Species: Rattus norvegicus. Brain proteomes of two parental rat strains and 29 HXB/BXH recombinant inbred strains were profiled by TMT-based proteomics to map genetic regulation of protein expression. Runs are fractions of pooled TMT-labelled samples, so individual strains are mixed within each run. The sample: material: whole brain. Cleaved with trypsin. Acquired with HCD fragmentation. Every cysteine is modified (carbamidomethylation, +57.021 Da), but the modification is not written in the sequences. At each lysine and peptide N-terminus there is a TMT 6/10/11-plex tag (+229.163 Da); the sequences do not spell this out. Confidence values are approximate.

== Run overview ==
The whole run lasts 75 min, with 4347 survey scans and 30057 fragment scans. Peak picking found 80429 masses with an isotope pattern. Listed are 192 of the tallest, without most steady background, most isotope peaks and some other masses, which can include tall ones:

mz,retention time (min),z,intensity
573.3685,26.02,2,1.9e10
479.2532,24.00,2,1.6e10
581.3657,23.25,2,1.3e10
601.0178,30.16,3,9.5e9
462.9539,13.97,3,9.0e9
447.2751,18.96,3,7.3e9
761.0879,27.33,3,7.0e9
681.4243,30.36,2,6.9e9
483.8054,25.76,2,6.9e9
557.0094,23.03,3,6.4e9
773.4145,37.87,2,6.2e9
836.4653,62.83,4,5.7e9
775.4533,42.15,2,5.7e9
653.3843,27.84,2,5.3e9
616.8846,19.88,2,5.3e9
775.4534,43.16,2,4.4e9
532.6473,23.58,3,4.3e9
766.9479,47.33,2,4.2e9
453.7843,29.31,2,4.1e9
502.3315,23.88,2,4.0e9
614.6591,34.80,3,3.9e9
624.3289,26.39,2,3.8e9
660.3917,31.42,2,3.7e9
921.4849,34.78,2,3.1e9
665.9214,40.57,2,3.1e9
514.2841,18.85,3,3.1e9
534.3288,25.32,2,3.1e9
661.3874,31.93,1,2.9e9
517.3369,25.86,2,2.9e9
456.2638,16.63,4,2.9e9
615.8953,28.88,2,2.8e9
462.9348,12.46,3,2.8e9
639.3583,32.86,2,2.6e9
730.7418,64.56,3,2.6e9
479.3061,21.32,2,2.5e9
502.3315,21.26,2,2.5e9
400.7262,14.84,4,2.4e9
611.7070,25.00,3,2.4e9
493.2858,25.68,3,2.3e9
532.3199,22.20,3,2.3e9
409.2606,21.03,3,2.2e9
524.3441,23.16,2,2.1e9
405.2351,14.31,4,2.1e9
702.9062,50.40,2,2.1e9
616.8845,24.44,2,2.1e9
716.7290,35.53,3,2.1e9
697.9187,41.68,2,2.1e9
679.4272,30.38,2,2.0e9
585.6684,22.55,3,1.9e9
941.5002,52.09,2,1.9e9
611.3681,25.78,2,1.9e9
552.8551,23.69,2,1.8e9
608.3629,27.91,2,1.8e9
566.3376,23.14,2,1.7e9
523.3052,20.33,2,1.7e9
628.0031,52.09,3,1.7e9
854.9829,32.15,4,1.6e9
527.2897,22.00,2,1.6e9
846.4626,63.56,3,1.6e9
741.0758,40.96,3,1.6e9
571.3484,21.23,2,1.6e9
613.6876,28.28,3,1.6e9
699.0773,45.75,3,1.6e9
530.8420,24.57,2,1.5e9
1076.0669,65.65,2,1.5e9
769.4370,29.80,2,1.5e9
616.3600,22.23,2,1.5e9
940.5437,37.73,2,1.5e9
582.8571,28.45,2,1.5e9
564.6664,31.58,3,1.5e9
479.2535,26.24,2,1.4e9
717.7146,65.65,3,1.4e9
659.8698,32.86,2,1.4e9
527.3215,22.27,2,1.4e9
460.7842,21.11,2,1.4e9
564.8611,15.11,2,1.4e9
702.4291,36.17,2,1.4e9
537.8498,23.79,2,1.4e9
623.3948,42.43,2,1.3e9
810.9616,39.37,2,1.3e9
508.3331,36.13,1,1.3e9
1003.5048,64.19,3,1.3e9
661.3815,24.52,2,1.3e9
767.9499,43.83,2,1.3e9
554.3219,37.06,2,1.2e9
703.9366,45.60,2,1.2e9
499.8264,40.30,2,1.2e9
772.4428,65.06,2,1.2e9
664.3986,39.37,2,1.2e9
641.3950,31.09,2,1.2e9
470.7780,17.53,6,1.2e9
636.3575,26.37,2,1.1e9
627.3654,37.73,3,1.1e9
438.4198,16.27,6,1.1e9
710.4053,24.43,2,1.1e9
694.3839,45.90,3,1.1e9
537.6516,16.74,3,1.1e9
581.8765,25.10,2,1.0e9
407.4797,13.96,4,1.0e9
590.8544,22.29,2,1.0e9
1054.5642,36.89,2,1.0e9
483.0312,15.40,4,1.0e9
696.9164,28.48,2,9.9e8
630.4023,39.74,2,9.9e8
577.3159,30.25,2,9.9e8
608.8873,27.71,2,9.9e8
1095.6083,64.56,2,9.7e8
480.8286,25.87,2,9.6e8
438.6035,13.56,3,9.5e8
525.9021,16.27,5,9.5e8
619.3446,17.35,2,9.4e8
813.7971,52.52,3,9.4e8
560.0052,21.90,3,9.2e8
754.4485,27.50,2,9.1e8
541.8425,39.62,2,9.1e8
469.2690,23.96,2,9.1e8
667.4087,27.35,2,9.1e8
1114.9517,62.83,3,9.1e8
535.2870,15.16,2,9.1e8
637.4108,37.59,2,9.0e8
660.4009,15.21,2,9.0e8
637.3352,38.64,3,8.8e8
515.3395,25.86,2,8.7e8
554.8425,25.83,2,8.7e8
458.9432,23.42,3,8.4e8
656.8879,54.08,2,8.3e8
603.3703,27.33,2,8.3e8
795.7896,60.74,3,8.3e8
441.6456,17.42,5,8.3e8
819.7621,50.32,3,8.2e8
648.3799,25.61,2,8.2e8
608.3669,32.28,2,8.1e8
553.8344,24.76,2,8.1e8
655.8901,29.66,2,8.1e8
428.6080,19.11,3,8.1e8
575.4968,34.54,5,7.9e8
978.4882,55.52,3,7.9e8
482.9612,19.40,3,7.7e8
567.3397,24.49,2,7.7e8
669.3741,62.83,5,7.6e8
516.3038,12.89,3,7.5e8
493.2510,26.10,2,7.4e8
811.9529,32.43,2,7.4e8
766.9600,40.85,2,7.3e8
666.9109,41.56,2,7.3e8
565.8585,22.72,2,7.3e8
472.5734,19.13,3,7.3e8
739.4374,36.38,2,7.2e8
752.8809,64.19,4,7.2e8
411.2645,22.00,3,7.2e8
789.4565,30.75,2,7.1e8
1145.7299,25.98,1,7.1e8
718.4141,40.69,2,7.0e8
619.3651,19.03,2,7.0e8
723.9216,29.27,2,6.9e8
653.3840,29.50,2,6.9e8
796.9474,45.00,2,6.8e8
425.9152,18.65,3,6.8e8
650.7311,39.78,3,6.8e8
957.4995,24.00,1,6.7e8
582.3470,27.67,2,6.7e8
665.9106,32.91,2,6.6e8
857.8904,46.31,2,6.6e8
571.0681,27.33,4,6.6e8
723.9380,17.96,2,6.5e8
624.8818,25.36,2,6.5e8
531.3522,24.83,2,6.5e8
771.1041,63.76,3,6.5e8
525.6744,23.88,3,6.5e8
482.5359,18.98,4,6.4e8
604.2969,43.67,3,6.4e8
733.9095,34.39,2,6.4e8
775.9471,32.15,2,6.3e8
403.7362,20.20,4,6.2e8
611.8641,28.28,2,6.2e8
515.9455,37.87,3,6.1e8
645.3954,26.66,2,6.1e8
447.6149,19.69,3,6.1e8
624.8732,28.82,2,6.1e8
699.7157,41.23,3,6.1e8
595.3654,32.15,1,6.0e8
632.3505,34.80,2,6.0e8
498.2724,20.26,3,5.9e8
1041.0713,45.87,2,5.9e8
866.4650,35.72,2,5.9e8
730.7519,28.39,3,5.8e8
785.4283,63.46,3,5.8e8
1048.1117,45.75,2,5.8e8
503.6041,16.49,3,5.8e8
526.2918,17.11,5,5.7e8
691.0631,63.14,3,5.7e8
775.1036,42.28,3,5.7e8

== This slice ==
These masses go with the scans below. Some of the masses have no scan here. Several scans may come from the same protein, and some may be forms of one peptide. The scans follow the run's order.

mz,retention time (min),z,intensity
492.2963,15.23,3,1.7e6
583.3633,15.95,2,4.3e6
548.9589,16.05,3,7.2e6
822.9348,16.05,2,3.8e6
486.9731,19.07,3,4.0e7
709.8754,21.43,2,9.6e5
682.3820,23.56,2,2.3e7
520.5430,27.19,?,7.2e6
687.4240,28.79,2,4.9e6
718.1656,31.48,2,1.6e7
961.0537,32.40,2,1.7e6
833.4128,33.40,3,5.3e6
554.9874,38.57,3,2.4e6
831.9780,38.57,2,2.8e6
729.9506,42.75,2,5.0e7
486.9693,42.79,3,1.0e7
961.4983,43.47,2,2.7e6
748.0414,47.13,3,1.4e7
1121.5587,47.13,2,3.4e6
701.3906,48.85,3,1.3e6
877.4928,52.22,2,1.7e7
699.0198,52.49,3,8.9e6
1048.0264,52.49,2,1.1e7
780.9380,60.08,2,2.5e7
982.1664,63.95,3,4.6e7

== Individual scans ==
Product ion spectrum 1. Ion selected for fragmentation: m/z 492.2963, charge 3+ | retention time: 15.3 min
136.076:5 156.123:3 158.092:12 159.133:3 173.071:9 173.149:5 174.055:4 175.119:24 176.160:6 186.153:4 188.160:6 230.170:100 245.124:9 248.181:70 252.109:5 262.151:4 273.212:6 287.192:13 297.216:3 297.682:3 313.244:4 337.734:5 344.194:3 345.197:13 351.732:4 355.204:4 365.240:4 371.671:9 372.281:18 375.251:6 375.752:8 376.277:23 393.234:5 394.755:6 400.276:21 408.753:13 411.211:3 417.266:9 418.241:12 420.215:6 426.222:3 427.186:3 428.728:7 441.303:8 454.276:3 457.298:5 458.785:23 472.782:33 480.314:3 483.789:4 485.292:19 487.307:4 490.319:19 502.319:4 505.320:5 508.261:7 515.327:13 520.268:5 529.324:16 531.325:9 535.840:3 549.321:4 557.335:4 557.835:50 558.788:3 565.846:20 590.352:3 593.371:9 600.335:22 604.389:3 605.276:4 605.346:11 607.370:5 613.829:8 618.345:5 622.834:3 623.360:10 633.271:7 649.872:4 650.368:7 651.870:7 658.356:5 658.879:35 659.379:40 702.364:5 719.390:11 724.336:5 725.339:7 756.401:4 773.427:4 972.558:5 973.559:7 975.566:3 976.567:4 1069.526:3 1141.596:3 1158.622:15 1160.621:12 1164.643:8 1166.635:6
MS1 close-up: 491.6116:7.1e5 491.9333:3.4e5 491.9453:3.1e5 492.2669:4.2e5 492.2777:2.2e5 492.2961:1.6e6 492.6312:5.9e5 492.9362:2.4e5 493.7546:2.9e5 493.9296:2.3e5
Putative peptide: DKNQLGVSR (confident)
From: BRD3 opposite strand (Brd3os, A0ABK0LIF6)
Explained peaks: 158.092 (y1-NH3), 175.119 (y1), 230.170 (cleaved tag), 245.124 (y2-NH3), 262.151 (y2), 344.194 (y3-NH3), 345.197 (b1), 351.732 (b2++), 408.753 (b3++), 418.241 (y4), 472.782 (b4++), 529.324 (b5++), 531.325 (y5), 549.321 (b6-NH3++), 557.335 (y8-NH3++), 557.835 (b6++), 565.846 (y8++), 607.370 (b7++), 659.379 (y6), 756.401 (y7-NH3), 773.427 (y7)

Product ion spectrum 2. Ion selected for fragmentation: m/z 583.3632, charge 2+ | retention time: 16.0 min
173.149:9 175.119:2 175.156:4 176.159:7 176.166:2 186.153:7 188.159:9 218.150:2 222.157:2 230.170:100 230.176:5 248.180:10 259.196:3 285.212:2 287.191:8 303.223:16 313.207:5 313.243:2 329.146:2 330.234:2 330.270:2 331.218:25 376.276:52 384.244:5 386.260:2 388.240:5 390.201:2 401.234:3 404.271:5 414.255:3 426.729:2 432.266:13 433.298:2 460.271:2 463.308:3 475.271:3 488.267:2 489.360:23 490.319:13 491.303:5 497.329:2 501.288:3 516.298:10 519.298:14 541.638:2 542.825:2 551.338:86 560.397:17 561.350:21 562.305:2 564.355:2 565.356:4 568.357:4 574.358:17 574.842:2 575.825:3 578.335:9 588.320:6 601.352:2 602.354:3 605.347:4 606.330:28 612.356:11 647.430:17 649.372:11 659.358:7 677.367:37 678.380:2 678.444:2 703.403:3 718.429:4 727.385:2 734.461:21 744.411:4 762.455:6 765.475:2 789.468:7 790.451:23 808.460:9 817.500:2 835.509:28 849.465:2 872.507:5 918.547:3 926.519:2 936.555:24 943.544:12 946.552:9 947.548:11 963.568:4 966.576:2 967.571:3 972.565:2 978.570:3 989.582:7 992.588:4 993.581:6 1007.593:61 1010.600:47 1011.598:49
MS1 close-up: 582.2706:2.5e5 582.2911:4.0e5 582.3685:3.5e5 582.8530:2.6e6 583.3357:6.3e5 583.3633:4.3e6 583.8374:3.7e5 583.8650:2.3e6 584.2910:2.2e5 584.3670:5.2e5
Putative peptide: TTSSALK (confident)
From: Phosphatidylinositol 4-phosphate 5-kinase type-1 alpha (Pip5k1a, D3ZSI8)
Explained peaks: 230.170 (cleaved tag), 303.223 (a1), 331.218 (b1), 376.276 (y1), 404.271 (a2), 414.255 (b2-H2O), 432.266 (b2), 489.360 (y2), 491.303 (a3), 501.288 (b3-H2O), 519.298 (b3), 560.397 (y3), 574.358 (prec-H2O++), 578.335 (a4), 588.320 (b4-H2O), 606.330 (b4), 647.430 (y4), 649.372 (a5), 659.358 (b5-H2O), 677.367 (b5), 734.461 (y5), 762.455 (a6), 790.451 (b6), 817.500 (y6-H2O), 835.509 (y6)

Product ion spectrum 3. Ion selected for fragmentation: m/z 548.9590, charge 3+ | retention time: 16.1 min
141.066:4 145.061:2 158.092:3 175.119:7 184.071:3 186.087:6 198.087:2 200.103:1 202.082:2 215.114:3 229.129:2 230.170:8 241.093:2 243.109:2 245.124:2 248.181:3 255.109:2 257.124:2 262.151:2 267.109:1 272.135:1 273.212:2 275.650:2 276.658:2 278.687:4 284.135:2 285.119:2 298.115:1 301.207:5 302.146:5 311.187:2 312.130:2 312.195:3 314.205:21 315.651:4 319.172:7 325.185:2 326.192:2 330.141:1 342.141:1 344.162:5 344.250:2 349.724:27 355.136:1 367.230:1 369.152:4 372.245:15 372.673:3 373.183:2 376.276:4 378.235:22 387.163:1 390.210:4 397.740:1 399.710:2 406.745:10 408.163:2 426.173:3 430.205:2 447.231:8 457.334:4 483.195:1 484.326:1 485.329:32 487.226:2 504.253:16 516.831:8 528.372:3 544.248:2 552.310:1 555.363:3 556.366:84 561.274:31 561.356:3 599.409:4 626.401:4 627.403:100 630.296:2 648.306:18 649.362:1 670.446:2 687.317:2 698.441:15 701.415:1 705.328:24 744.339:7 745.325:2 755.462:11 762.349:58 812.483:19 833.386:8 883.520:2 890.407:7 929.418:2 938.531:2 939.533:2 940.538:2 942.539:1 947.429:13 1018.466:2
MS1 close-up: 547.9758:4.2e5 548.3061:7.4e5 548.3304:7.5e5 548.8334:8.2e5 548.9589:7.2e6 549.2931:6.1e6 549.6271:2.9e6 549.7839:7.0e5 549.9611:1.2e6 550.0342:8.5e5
Putative peptide: AALAAAGGAGGSGGGAGSR (confident)
From: Coiled-coil domain containing 85C (Ccdc85c, A0A8I5YBH3)
Explained peaks: 145.061 (GS internal), 158.092 (y1-NH3), 175.119 (y1), 184.071 (GGS-H2O internal), 186.087 (AGG internal), 200.103 (AAG internal), 202.082 (GGS internal), 215.114 (y5-H2O++), 230.170 (cleaved tag), 243.109 (GGAG internal), 245.124 (y2-NH3), 257.124 (AAGG internal), 262.151 (y2), 272.135 (y7-H2O++), 273.212 (a1), 301.207 (b1), 302.146 (y3-NH3), 315.651 (y8-H2O++), 319.172 (y3), 344.162 (y9-H2O++), 344.250 (a2), 372.245 (b2), 372.673 (y10-H2O++), 373.183 (y4-NH3), 390.210 (y4), 430.205 (y5-NH3), 447.231 (y5), 457.334 (a3), 485.329 (b3), 487.226 (y6-NH3), 504.253 (y6), 528.372 (a4), 544.248 (y7-NH3), 556.366 (b4), 561.274 (y7), 599.409 (a5), 627.403 (b5), 630.296 (y8-H2O), 648.306 (y8), 670.446 (a6), 687.317 (y9-H2O), 698.441 (b6), 705.328 (y9), 744.339 (y10-H2O), 745.325 (y10-NH3), 755.462 (b7), 762.349 (y10), 812.483 (b8), 833.386 (y11), 883.520 (b9), 890.407 (y12), 929.418 (y13-H2O), 940.538 (b10), 947.429 (y13), 1018.466 (y14)

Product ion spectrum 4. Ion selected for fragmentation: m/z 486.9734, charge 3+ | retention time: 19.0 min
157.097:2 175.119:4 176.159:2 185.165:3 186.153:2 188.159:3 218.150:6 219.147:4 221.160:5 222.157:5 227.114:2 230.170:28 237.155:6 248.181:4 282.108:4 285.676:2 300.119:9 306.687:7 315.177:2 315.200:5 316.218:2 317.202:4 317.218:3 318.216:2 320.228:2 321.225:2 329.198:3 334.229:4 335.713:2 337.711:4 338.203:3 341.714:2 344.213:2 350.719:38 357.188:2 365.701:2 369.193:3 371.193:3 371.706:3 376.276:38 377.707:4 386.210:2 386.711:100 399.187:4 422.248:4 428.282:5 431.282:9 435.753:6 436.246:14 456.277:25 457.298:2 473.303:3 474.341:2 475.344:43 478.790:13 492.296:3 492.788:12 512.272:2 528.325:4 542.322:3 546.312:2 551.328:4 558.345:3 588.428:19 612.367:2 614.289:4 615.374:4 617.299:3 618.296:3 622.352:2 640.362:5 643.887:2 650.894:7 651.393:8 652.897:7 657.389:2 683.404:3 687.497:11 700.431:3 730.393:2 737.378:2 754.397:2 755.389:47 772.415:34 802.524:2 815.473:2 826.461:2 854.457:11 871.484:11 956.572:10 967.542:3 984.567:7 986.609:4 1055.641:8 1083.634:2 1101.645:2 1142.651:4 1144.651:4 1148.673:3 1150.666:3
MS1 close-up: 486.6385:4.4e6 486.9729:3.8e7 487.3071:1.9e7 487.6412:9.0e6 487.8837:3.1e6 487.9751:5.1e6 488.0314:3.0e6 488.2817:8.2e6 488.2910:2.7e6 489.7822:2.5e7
Putative peptide: SRPSDVIVK (confident)
From: RCG46046 (Astn1, A6ID38)
Explained peaks: 230.170 (cleaved tag), 237.155 (b2++), 282.108 (PSD-H2O internal), 300.119 (PSD internal), 317.202 (b1), 329.198 (b4++), 376.276 (y1), 377.707 (b5-H2O++), 386.711 (b5++), 399.187 (PSDV internal), 436.246 (b6++), 456.277 (b2-NH3), 473.303 (b2), 475.344 (y2), 492.788 (b7++), 512.272 (PSDVI internal), 542.322 (b8++), 588.428 (y3), 640.362 (b4-NH3), 657.389 (b4), 687.497 (y4), 755.389 (b5-NH3), 772.415 (b5), 802.524 (y5), 854.457 (b6-NH3), 871.484 (b6), 956.572 (a7), 967.542 (b7-NH3), 984.567 (b7), 986.609 (y7), 1055.641 (a8), 1083.634 (b8)

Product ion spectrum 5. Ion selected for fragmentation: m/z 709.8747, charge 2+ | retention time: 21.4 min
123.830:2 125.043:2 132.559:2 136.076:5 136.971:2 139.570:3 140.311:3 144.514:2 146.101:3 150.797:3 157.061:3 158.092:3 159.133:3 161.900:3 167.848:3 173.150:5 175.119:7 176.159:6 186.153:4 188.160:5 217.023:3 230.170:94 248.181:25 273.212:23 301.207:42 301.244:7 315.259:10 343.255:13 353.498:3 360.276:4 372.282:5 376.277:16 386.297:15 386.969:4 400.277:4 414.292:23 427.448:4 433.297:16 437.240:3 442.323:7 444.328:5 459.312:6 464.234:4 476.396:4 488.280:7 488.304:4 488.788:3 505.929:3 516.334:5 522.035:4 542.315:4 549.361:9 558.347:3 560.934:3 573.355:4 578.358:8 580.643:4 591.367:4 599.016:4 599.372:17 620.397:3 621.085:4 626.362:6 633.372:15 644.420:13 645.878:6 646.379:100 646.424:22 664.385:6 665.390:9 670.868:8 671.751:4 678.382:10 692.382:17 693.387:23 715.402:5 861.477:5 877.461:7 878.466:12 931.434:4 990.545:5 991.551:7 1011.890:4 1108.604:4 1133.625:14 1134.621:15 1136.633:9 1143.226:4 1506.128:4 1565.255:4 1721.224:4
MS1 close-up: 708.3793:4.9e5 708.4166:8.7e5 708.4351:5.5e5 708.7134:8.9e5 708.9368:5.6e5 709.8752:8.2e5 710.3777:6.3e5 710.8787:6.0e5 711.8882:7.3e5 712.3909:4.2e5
Putative peptide: AIYDM[Oxidation]M[Oxidation]GK (possible)
From: Kv channel-interacting protein 4 (Kcnip4, Q99MG9) (or a close relative), if the peptide is right
Explained peaks: 136.076 (immonium Y), 230.170 (cleaved tag), 273.212 (a1), 301.207 (b1), 376.277 (y1), 386.297 (a2), 414.292 (b2), 433.297 (y2), 516.334 (y3-CH4SO), 549.361 (a3), 664.385 (a4), 692.382 (b4)

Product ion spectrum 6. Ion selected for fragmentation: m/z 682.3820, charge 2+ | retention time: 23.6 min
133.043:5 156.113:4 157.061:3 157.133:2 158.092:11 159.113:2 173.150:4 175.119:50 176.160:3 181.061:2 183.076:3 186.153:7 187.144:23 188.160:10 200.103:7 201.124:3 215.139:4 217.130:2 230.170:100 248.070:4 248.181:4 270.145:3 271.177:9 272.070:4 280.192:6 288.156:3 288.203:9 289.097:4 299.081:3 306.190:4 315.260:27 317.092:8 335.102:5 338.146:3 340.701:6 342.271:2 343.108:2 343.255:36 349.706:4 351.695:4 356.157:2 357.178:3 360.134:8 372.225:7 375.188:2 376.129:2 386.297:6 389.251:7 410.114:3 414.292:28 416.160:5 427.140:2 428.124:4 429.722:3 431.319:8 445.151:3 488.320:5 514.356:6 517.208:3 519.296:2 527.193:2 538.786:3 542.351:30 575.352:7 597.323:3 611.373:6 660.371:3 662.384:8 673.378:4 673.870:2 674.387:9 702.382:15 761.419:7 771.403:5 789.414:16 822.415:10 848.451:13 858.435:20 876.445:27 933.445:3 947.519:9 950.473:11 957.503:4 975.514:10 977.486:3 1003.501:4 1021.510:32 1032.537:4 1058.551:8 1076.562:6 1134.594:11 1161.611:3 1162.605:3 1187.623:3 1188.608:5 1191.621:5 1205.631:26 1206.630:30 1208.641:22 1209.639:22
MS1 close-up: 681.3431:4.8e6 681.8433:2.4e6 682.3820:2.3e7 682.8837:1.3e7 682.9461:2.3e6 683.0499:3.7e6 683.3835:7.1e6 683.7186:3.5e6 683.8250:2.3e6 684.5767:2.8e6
Putative peptide: LAQCSSVTIR (confident)
From: Diacylglycerol kinase gamma (Dgkg, P49620)
Explained peaks: 133.043 (immonium C(cam)), 158.092 (y1-NH3), 175.119 (y1), 187.144 (TI-CO internal), 200.103 (AQ internal), 201.124 (VT internal), 215.139 (TI internal), 230.170 (cleaved tag), 248.070 (CS internal), 270.145 (SVT-H2O internal), 271.177 (y2-NH3), 288.156 (SVT internal), 288.203 (y2), 289.097 (QC internal), 315.260 (a1), 317.092 (CSS-H2O internal), 335.102 (CSS internal), 343.255 (b1), 360.134 (AQC internal), 372.225 (y3-NH3), 375.188 (SSVT internal), 376.129 (QCS internal), 386.297 (a2), 389.251 (y3), 414.292 (b2), 488.320 (y4), 514.356 (a3), 542.351 (b3), 575.352 (y5), 662.384 (y6), 673.378 (prec-H2O++), 673.870 (prec-NH3++), 674.387 (a4), 702.382 (b4), 761.419 (a5), 771.403 (b5-H2O), 789.414 (b5), 822.415 (y7), 848.451 (a6), 858.435 (b6-H2O), 876.445 (b6), 933.445 (y8-NH3), 947.519 (a7), 950.473 (y8), 957.503 (b7-H2O), 975.514 (b7), 1003.501 (y9-H2O), 1021.510 (y9), 1058.551 (b8-H2O), 1076.562 (b8)

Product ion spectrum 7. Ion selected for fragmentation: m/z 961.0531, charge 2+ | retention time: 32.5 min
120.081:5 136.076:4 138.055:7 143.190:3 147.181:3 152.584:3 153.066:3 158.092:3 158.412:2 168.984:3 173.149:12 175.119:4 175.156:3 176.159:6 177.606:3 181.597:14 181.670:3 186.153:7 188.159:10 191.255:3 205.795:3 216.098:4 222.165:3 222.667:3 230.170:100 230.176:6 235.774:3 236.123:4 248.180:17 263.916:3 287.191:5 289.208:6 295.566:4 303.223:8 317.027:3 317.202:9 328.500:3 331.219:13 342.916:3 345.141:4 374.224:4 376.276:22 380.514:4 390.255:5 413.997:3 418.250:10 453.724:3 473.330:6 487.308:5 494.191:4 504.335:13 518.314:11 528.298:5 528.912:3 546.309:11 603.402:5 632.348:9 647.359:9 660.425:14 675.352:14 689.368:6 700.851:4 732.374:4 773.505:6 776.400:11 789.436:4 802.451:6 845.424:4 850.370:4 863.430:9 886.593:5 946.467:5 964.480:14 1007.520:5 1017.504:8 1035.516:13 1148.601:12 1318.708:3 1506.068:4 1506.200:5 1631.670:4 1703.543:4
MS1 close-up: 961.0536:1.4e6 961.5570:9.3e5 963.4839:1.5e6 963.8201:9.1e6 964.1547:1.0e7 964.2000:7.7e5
Putative peptide: TSQETSTALLGVQK (confident)
From: K Homology domain-containing protein (Ankhd1, A0ABK0LAD1)
Explained peaks: 230.170 (cleaved tag), 303.223 (a1), 331.219 (b1), 345.141 (SQE internal), 376.276 (y1), 390.255 (a2), 418.250 (b2), 487.308 (y2-NH3), 504.335 (y2), 518.314 (a3), 528.298 (b3-H2O), 546.309 (b3), 603.402 (y3), 647.359 (a4), 660.425 (y4), 675.352 (b4), 773.505 (y5), 776.400 (b5), 845.424 (b6-H2O), 863.430 (b6), 886.593 (y6), 946.467 (b7-H2O), 964.480 (b7), 1007.520 (a8), 1017.504 (b8-H2O), 1035.516 (b8), 1148.601 (b9), 1318.708 (b11)

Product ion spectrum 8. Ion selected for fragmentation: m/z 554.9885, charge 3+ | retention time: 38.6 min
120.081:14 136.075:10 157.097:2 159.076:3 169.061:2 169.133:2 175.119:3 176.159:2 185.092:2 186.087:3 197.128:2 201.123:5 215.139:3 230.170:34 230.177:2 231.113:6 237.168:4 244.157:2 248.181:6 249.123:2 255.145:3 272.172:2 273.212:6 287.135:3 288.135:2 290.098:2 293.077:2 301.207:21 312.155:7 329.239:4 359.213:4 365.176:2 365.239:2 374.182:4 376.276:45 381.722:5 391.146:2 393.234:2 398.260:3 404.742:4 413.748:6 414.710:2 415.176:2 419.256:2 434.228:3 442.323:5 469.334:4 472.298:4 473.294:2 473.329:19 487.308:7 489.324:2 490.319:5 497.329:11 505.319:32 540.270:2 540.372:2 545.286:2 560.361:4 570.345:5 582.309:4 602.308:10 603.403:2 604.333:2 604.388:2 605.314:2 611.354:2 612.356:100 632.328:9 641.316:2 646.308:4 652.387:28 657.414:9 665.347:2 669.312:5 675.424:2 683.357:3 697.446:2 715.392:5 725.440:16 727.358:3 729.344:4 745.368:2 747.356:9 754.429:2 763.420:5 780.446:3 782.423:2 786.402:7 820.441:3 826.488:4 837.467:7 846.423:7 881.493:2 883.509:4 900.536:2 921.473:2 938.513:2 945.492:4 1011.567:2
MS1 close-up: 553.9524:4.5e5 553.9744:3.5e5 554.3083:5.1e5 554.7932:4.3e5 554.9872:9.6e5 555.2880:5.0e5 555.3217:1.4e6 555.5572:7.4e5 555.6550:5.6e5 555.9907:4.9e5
Putative peptide: APVDITGQFEK (confident)
From: Cysteine--tRNA ligase, cytoplasmic (Cars1, A6HYC6)
Explained peaks: 120.081 (immonium F), 159.076 (TG internal), 169.133 (PV-CO internal), 186.087 (GQ internal), 197.128 (PV internal), 215.139 (IT internal), 230.170 (cleaved tag), 244.157 (y2-H2O++), 273.212 (a1), 287.135 (TGQ internal), 301.207 (b1), 312.155 (PVD internal), 376.276 (y1), 381.722 (y4-H2O++), 398.260 (b2), 469.334 (a3), 487.308 (y2-H2O), 497.329 (b3), 505.319 (y2), 612.356 (b4), 652.387 (y3), 697.446 (a5), 725.440 (b5), 763.420 (y4-NH3), 780.446 (y4), 820.441 (y5-NH3), 826.488 (b6), 837.467 (y5), 883.509 (b7), 938.513 (y6), 1011.567 (b8)

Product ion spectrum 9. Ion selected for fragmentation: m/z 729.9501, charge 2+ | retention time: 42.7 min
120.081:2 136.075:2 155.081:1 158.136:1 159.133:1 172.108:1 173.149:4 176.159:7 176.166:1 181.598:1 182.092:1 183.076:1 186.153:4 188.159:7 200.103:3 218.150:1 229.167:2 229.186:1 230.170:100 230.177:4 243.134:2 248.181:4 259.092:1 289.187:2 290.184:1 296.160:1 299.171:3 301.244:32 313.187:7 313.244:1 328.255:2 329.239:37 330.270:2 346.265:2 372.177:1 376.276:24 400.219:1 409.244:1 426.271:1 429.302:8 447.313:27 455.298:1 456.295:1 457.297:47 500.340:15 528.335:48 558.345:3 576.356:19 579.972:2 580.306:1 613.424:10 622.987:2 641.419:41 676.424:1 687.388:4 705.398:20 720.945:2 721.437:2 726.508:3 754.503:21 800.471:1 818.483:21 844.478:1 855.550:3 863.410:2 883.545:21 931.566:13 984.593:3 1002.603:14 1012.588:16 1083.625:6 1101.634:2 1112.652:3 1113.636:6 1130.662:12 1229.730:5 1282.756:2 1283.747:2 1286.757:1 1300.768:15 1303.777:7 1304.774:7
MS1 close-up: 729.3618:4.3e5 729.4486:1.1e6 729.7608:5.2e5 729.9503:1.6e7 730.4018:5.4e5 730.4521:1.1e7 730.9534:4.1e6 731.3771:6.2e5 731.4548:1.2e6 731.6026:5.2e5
Putative peptide: VQALLEEAK (confident)
From: a variant or close relative of Cysteine--tRNA ligase, cytoplasmic (Cars1, A6HYC6)
Explained peaks: 172.108 (QA-CO internal), 200.103 (QA internal), 230.170 (cleaved tag), 243.134 (LE internal), 259.092 (EE internal), 301.244 (a1), 313.187 (QAL internal), 329.239 (b1), 372.177 (LEE internal), 376.276 (y1), 426.271 (QALL internal), 429.302 (a2), 447.313 (y2), 457.297 (b2), 500.340 (a3), 528.335 (b3), 558.345 (y3-H2O), 576.356 (y3), 613.424 (a4), 641.419 (b4), 687.388 (y4-H2O), 705.398 (y4), 720.945 (prec-H2O++), 721.437 (prec-NH3++), 726.508 (a5), 754.503 (b5), 800.471 (y5-H2O), 818.483 (y5), 855.550 (a6), 883.545 (b6), 931.566 (y6), 984.593 (y7-H2O), 1002.603 (y7), 1012.588 (b7), 1083.625 (b8), 1112.652 (y8-H2O), 1113.636 (y8-NH3), 1130.662 (y8)

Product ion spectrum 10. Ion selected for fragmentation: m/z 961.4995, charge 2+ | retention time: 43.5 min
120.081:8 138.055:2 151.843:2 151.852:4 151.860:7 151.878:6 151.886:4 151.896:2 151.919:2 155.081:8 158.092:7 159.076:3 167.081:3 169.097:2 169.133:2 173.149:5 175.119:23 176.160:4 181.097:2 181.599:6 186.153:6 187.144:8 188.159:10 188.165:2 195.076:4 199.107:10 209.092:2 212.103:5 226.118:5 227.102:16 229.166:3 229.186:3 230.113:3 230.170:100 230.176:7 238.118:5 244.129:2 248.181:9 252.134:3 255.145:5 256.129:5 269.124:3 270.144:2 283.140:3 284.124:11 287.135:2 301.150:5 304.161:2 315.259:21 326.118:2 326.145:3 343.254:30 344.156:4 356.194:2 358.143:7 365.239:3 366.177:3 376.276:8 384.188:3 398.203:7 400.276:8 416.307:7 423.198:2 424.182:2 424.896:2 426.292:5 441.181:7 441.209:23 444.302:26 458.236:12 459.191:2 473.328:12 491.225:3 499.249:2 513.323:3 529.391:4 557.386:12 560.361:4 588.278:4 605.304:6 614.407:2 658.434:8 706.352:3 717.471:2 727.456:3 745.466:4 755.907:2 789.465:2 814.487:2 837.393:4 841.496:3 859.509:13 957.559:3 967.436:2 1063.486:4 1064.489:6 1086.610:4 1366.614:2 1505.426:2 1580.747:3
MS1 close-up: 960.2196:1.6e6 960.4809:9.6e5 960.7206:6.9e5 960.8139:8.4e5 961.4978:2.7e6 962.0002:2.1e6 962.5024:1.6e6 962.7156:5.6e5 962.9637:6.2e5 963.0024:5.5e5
Putative peptide: LTITSNPEMTFPGER (confident)
From: Protein unc-45 homolog A (Unc45a, Q32PZ3)
Explained peaks: 120.081 (immonium F), 158.092 (y1-NH3), 175.119 (y1), 230.170 (cleaved tag), 284.124 (PGE internal), 287.135 (y2-NH3), 304.161 (y2), 315.259 (a1), 343.254 (b1), 344.156 (y3-NH3), 358.143 (PEM internal), 416.307 (a2), 426.292 (b2-H2O), 441.209 (y4-NH3), 444.302 (b2), 458.236 (y4), 459.191 (PEMT internal), 529.391 (a3), 557.386 (b3), 588.278 (y5-NH3), 605.304 (y5), 658.434 (b4), 706.352 (y6), 717.471 (a5), 727.456 (b5-H2O), 745.466 (b5), 837.393 (y7), 841.496 (b6-H2O), 859.509 (b6), 1063.486 (y9)

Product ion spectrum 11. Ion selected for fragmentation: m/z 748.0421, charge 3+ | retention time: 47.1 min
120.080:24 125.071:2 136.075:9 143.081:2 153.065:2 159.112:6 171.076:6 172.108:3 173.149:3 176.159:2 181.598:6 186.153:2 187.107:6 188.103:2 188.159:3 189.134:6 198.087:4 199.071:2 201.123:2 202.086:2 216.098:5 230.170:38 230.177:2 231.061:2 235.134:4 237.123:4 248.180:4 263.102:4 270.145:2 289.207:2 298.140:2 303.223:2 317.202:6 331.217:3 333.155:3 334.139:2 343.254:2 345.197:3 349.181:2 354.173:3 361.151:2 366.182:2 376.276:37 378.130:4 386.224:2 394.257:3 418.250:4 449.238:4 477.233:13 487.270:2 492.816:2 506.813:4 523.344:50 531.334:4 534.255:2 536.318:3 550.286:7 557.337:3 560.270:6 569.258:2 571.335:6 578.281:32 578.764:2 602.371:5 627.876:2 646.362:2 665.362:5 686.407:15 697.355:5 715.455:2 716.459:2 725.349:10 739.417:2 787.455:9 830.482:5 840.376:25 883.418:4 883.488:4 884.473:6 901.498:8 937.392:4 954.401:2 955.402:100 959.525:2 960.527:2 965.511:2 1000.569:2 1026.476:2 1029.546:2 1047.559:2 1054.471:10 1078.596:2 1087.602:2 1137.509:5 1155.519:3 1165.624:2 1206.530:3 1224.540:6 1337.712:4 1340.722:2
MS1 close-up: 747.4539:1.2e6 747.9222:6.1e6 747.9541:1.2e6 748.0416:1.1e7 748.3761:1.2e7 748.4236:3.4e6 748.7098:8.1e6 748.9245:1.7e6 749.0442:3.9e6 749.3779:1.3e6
Putative peptide: SCTFDDVTSVNTYFK (confident)
From: Synaptic vesicle glycoprotein 2C (Sv2c, Q9Z2I6)
Explained peaks: 120.080 (immonium F), 136.075 (immonium Y), 159.112 (SV-CO internal), 187.107 (SV internal), 188.103 (NT-CO internal), 198.087 (NT-H2O internal), 201.123 (VT internal), 216.098 (NT internal), 230.170 (cleaved tag), 231.061 (DD internal), 263.102 (FD internal), 289.207 (a1), 317.202 (b1), 376.276 (y1), 378.130 (FDD internal), 449.238 (a2), 477.233 (b2), 523.344 (y2), 550.286 (a3), 560.270 (b3-H2O), 578.281 (b3), 686.407 (y3), 697.355 (a4), 725.349 (b4), 787.455 (y4), 840.376 (b5), 883.488 (y5-H2O), 884.473 (y5-NH3), 901.498 (y5), 937.392 (b6-H2O), 955.402 (b6), 1000.569 (y6), 1026.476 (a7), 1054.471 (b7), 1087.602 (y7), 1137.509 (b8-H2O), 1155.519 (b8), 1224.540 (b9-H2O)

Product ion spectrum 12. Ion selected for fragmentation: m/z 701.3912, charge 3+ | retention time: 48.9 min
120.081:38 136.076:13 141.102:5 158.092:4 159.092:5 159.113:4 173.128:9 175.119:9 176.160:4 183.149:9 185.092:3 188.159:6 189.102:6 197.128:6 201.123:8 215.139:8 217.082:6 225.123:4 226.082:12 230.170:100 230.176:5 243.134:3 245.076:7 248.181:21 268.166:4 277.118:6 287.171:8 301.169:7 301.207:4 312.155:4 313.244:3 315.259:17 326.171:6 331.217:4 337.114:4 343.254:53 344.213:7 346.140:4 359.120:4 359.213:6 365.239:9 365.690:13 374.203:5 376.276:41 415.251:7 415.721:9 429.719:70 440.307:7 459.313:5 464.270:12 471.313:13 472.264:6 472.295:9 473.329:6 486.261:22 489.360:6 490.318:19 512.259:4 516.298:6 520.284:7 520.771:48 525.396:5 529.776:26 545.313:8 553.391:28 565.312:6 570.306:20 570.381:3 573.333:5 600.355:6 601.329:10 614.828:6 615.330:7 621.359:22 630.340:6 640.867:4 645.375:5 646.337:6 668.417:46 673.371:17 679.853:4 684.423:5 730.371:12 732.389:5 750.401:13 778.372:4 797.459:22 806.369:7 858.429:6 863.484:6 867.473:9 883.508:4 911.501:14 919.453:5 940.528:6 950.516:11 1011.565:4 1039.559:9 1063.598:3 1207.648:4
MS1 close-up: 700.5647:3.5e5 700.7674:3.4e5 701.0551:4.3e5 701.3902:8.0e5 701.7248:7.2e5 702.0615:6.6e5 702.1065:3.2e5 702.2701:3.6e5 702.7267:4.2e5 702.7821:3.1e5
Putative peptide: LPIDENQLSLEMNK (confident)
From: Neprilysin (Mme, P07861)
Explained peaks: 230.170 (cleaved tag), 315.259 (a1), 326.171 (PID internal), 343.254 (b1), 359.120 (DEN internal), 376.276 (y1), 440.307 (b2), 490.318 (y2), 525.396 (a3), 553.391 (b3), 621.359 (y3), 668.417 (b4), 732.389 (y4-H2O), 750.401 (y4), 797.459 (b5), 863.484 (y5), 883.508 (a6), 911.501 (b6), 950.516 (y6), 1011.565 (a7), 1039.559 (b7), 1063.598 (y7)

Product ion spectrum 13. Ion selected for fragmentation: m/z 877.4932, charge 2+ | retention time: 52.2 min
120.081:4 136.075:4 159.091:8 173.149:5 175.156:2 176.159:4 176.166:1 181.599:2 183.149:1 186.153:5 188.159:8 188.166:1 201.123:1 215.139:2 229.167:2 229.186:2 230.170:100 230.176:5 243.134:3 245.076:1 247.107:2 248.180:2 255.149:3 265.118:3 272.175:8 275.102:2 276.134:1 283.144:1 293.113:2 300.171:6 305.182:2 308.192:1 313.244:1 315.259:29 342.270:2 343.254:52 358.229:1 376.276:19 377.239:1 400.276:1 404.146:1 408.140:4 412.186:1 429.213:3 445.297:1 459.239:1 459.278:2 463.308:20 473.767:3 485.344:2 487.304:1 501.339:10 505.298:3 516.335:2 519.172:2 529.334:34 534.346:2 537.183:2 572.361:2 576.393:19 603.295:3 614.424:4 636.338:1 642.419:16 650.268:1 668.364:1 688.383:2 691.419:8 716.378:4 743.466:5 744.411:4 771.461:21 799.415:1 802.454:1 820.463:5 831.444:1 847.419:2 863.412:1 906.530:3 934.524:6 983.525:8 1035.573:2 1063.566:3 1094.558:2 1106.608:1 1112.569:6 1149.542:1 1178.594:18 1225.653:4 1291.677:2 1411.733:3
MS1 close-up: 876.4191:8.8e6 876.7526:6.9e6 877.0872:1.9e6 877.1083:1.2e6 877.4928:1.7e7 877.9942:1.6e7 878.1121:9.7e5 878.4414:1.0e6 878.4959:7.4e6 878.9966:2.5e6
Putative peptide: LWLEYEDISK (confident)
From: RCG46046 (Astn1, A6ID38)
Explained peaks: 136.075 (immonium Y), 159.091 (immonium W), 201.123 (IS internal), 215.139 (LE-CO internal), 230.170 (cleaved tag), 243.134 (LE internal), 245.076 (ED internal), 265.118 (EY-CO internal), 272.175 (WL-CO internal), 275.102 (EY-H2O internal), 293.113 (EY internal), 300.171 (WL internal), 315.259 (a1), 343.254 (b1), 376.276 (y1), 408.140 (YED internal), 429.213 (WLE internal), 445.297 (y2-H2O), 463.308 (y2), 501.339 (a2), 529.334 (b2), 537.183 (EYED internal), 576.393 (y3), 614.424 (a3), 642.419 (b3), 691.419 (y4), 743.466 (a4), 771.461 (b4), 802.454 (y5-H2O), 820.463 (y5), 906.530 (a5), 934.524 (b5), 983.525 (y6), 1035.573 (a6), 1063.566 (b6), 1094.558 (y7-H2O), 1112.569 (y7), 1178.594 (b7), 1225.653 (y8), 1291.677 (b8), 1411.733 (y9)

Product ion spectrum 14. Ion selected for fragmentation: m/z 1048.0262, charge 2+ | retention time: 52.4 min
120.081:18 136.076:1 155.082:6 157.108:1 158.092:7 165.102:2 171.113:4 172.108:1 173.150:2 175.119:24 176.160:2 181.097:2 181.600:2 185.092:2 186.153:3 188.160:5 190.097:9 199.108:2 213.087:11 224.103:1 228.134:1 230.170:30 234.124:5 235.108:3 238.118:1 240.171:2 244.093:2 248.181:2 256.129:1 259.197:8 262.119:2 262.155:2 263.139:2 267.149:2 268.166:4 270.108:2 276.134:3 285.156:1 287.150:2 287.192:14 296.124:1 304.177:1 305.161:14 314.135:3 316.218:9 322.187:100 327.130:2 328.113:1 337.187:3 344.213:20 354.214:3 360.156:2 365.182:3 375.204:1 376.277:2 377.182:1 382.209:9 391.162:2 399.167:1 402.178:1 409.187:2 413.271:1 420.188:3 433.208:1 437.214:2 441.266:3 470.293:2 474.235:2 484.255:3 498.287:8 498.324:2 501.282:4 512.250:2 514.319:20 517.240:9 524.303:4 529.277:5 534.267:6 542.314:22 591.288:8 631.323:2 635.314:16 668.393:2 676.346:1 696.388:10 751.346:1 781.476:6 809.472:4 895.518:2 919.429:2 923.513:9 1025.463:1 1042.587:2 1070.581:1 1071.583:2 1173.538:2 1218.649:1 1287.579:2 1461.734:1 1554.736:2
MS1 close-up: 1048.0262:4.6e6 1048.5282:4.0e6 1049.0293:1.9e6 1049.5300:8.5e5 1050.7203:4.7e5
Putative peptide: GGPTPGLNFFQDTPDFR (confident)
From: Diacylglycerol kinase gamma (Dgkg, P49620)
Explained peaks: 120.081 (immonium F), 155.082 (GP internal), 157.108 (y1-H2O), 158.092 (y1-NH3), 171.113 (GL internal), 175.119 (y1), 181.097 (PT-H2O internal), 185.092 (PD-CO internal), 199.108 (PT internal), 213.087 (PD internal), 228.134 (LN internal), 230.170 (cleaved tag), 234.124 (NF-CO internal), 238.118 (GPT-H2O internal), 244.093 (QD internal), 256.129 (GPT internal), 259.197 (a1), 262.119 (NF internal), 268.166 (PGL internal), 276.134 (FQ internal), 285.156 (GLN internal), 287.192 (b1), 296.124 (DTP-H2O internal), 304.177 (y2-H2O), 305.161 (y2-NH3), 314.135 (DTP internal), 316.218 (a2), 322.187 (y2), 344.213 (b2), 360.156 (PDF internal), 375.204 (LNF internal), 382.209 (PGLN internal), 391.162 (FQD internal), 409.187 (NFF internal), 413.271 (a3), 420.188 (y3-NH3), 437.214 (y3), 441.266 (b3), 514.319 (a4), 517.240 (y4-NH3), 524.303 (b4-H2O), 529.277 (PGLNF internal), 534.267 (y4), 542.314 (b4), 635.314 (y5), 668.393 (a6), 676.346 (PGLNFF internal), 696.388 (b6), 781.476 (a7), 809.472 (b7), 895.518 (a8), 923.513 (b8), 1025.463 (y8), 1042.587 (a9), 1070.581 (b9)

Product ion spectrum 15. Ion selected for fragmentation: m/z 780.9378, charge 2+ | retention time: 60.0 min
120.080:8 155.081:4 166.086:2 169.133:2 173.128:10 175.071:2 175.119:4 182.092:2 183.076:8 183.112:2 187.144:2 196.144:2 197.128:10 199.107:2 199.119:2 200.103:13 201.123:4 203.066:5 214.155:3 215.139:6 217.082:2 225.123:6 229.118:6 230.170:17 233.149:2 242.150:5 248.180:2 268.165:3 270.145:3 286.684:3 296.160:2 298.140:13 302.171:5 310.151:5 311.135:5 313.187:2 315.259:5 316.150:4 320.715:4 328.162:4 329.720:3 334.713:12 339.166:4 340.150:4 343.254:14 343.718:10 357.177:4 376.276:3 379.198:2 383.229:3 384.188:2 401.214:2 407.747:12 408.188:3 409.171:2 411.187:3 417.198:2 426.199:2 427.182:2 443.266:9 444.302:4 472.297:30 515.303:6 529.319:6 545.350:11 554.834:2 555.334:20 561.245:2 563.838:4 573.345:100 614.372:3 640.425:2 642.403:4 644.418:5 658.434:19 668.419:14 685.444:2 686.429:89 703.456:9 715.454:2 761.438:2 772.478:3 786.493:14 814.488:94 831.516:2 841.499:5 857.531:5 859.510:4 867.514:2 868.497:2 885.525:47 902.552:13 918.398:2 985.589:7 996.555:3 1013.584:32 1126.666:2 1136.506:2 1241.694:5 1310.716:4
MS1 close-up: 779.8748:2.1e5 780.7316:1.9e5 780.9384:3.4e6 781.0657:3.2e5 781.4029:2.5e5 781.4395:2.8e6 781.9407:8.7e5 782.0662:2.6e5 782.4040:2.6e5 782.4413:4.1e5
Putative peptide: LETIQAQLDSLT (confident)
From: COMM domain containing 10 (Commd10, Q68FS9)
Explained peaks: 173.128 (SL-CO internal), 175.071 (DS-CO internal), 183.112 (SL-H2O internal), 200.103 (QA internal), 201.123 (SL internal), 203.066 (DS internal), 214.155 (IQ-CO internal), 215.139 (y2-H2O), 229.118 (LD internal), 230.170 (cleaved tag), 233.149 (y2), 242.150 (IQ internal), 298.140 (LDS-H2O internal), 302.171 (y3-H2O), 313.187 (IQA internal), 315.259 (a1), 316.150 (LDS internal), 328.162 (QAQ internal), 343.254 (b1), 357.177 (QLD internal), 417.198 (y4-H2O), 444.302 (a2), 472.297 (b2), 545.350 (a3), 555.334 (b3-H2O), 573.345 (b3), 658.434 (a4), 668.419 (b4-H2O), 686.429 (b4), 786.493 (a5), 814.488 (b5), 857.531 (a6), 867.514 (b6-H2O), 868.497 (b6-NH3), 885.525 (b6), 985.589 (a7), 996.555 (b7-NH3), 1013.584 (b7), 1126.666 (b8), 1241.694 (b9), 1310.716 (b10-H2O)

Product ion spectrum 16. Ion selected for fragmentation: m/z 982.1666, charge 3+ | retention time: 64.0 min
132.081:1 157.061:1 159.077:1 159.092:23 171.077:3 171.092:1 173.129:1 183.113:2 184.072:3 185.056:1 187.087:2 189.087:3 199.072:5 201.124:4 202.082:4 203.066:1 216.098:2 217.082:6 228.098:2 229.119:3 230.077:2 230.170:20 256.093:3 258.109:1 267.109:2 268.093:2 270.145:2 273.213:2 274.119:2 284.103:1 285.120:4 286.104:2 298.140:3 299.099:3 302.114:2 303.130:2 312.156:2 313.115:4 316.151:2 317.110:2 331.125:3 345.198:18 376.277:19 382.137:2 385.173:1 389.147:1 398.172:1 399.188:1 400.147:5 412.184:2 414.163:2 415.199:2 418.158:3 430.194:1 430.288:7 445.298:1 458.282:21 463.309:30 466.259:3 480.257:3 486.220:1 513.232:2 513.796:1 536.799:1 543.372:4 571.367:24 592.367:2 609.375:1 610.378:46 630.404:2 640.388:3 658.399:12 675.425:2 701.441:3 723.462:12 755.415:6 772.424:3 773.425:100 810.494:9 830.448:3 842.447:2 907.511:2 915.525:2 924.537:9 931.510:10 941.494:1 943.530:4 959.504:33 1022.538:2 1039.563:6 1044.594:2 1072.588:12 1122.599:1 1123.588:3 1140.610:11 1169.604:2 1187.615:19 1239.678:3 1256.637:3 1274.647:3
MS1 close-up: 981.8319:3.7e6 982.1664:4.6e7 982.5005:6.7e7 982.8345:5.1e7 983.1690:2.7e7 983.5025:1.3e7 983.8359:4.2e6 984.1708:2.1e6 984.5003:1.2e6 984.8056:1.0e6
Putative peptide: DLLSDWLDSTGGSEVTDNSIFSK (confident)
From: Cysteine--tRNA ligase, cytoplasmic (Cars1, A6HYC6)
Explained peaks: 159.077 (TG internal), 159.092 (immonium W), 171.077 (ST-H2O internal), 173.129 (LS-CO internal), 183.113 (LS-H2O internal), 184.072 (NS-H2O internal), 185.056 (SD-H2O internal), 189.087 (ST internal), 199.072 (SE-H2O internal), 201.124 (LS internal), 202.082 (NS internal), 203.066 (SD internal), 216.098 (TGG internal), 217.082 (SE internal), 229.119 (LD internal), 230.077 (DN internal), 230.170 (cleaved tag), 274.119 (DW-CO internal), 298.140 (LSD-H2O internal), 299.099 (DNS-H2O internal), 302.114 (DW internal), 303.130 (STGG internal), 313.115 (TDN-H2O internal), 316.151 (LSD internal), 317.110 (DNS internal), 331.125 (TDN internal), 345.198 (b1), 376.277 (y1), 389.147 (SDW internal), 415.199 (DWL internal), 418.158 (TDNS internal), 430.194 (VTDN internal), 430.288 (a2), 445.298 (y2-H2O), 458.282 (b2), 463.309 (y2), 543.372 (a3), 571.367 (b3), 592.367 (y3-H2O), 610.378 (y3), 630.404 (a4), 640.388 (b4-H2O), 658.399 (b4), 723.462 (y4), 755.415 (b5-H2O), 773.425 (b5), 810.494 (y5), 907.511 (y6-NH3), 924.537 (y6), 931.510 (a6), 941.494 (b6-H2O), 959.504 (b6), 1022.538 (y7-NH3), 1039.563 (y7), 1044.594 (a7), 1072.588 (b7), 1122.599 (y8-H2O), 1123.588 (y8-NH3), 1140.610 (y8), 1169.604 (b8-H2O), 1187.615 (b8), 1239.678 (y9), 1256.637 (b9-H2O), 1274.647 (b9)

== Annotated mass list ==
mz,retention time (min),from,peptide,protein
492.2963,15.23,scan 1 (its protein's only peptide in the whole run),DKNQLGVSR,Brd3os (rests on one peptide)
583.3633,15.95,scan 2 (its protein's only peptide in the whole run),TTSSALK,Pip5k1a (rests on one peptide)
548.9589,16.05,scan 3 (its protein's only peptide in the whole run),AALAAAGGAGGSGGGAGSR,Ccdc85c (rests on one peptide)
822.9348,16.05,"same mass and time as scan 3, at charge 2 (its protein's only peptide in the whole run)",AALAAAGGAGGSGGGAGSR,Ccdc85c (rests on one peptide)
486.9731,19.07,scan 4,SRPSDVIVK,Astn1
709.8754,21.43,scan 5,AIYDM[Oxidation]M[Oxidation]GK (uncertain),"Kcnip4 (or a close relative), if the peptide is right"
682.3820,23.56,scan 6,LAQCSSVTIR,Dgkg
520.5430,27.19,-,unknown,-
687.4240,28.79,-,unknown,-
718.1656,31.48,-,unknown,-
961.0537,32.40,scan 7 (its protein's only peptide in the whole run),TSQETSTALLGVQK,Ankhd1 (rests on one peptide)
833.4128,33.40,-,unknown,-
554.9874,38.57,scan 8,APVDITGQFEK,Cars1
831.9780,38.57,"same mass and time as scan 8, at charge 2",APVDITGQFEK,Cars1
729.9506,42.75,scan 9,VQALLEEAK,a variant or close relative of Cars1
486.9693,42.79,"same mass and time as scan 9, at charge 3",VQALLEEAK,a variant or close relative of Cars1
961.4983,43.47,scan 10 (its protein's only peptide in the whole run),LTITSNPEMTFPGER,Unc45a (rests on one peptide)
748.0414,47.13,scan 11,SCTFDDVTSVNTYFK,Sv2c
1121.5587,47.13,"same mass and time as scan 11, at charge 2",SCTFDDVTSVNTYFK,Sv2c
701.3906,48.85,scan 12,LPIDENQLSLEMNK,Mme
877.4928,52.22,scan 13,LWLEYEDISK,Astn1
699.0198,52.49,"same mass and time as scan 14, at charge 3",GGPTPGLNFFQDTPDFR,Dgkg
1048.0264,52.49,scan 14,GGPTPGLNFFQDTPDFR,Dgkg
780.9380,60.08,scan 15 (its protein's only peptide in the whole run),LETIQAQLDSLT,Commd10 (rests on one peptide)
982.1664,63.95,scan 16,DLLSDWLDSTGGSEVTDNSIFSK,Cars1

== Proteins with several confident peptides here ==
- Scans 4 and 13: 2 peptides of RCG46046 (Astn1, A6ID38). These scans cover residues 889-898 and 1142-1150 of its 1302 residues.
- Scans 6 and 14: 2 peptides of Diacylglycerol kinase gamma (Dgkg, P49620). These scans cover residues 467-483 and 727-736 of its 788 residues.
- Scans 8, 9 and 16: 3 peptides of Cysteine--tRNA ligase, cytoplasmic (Cars1, A6HYC6) or of its close relatives.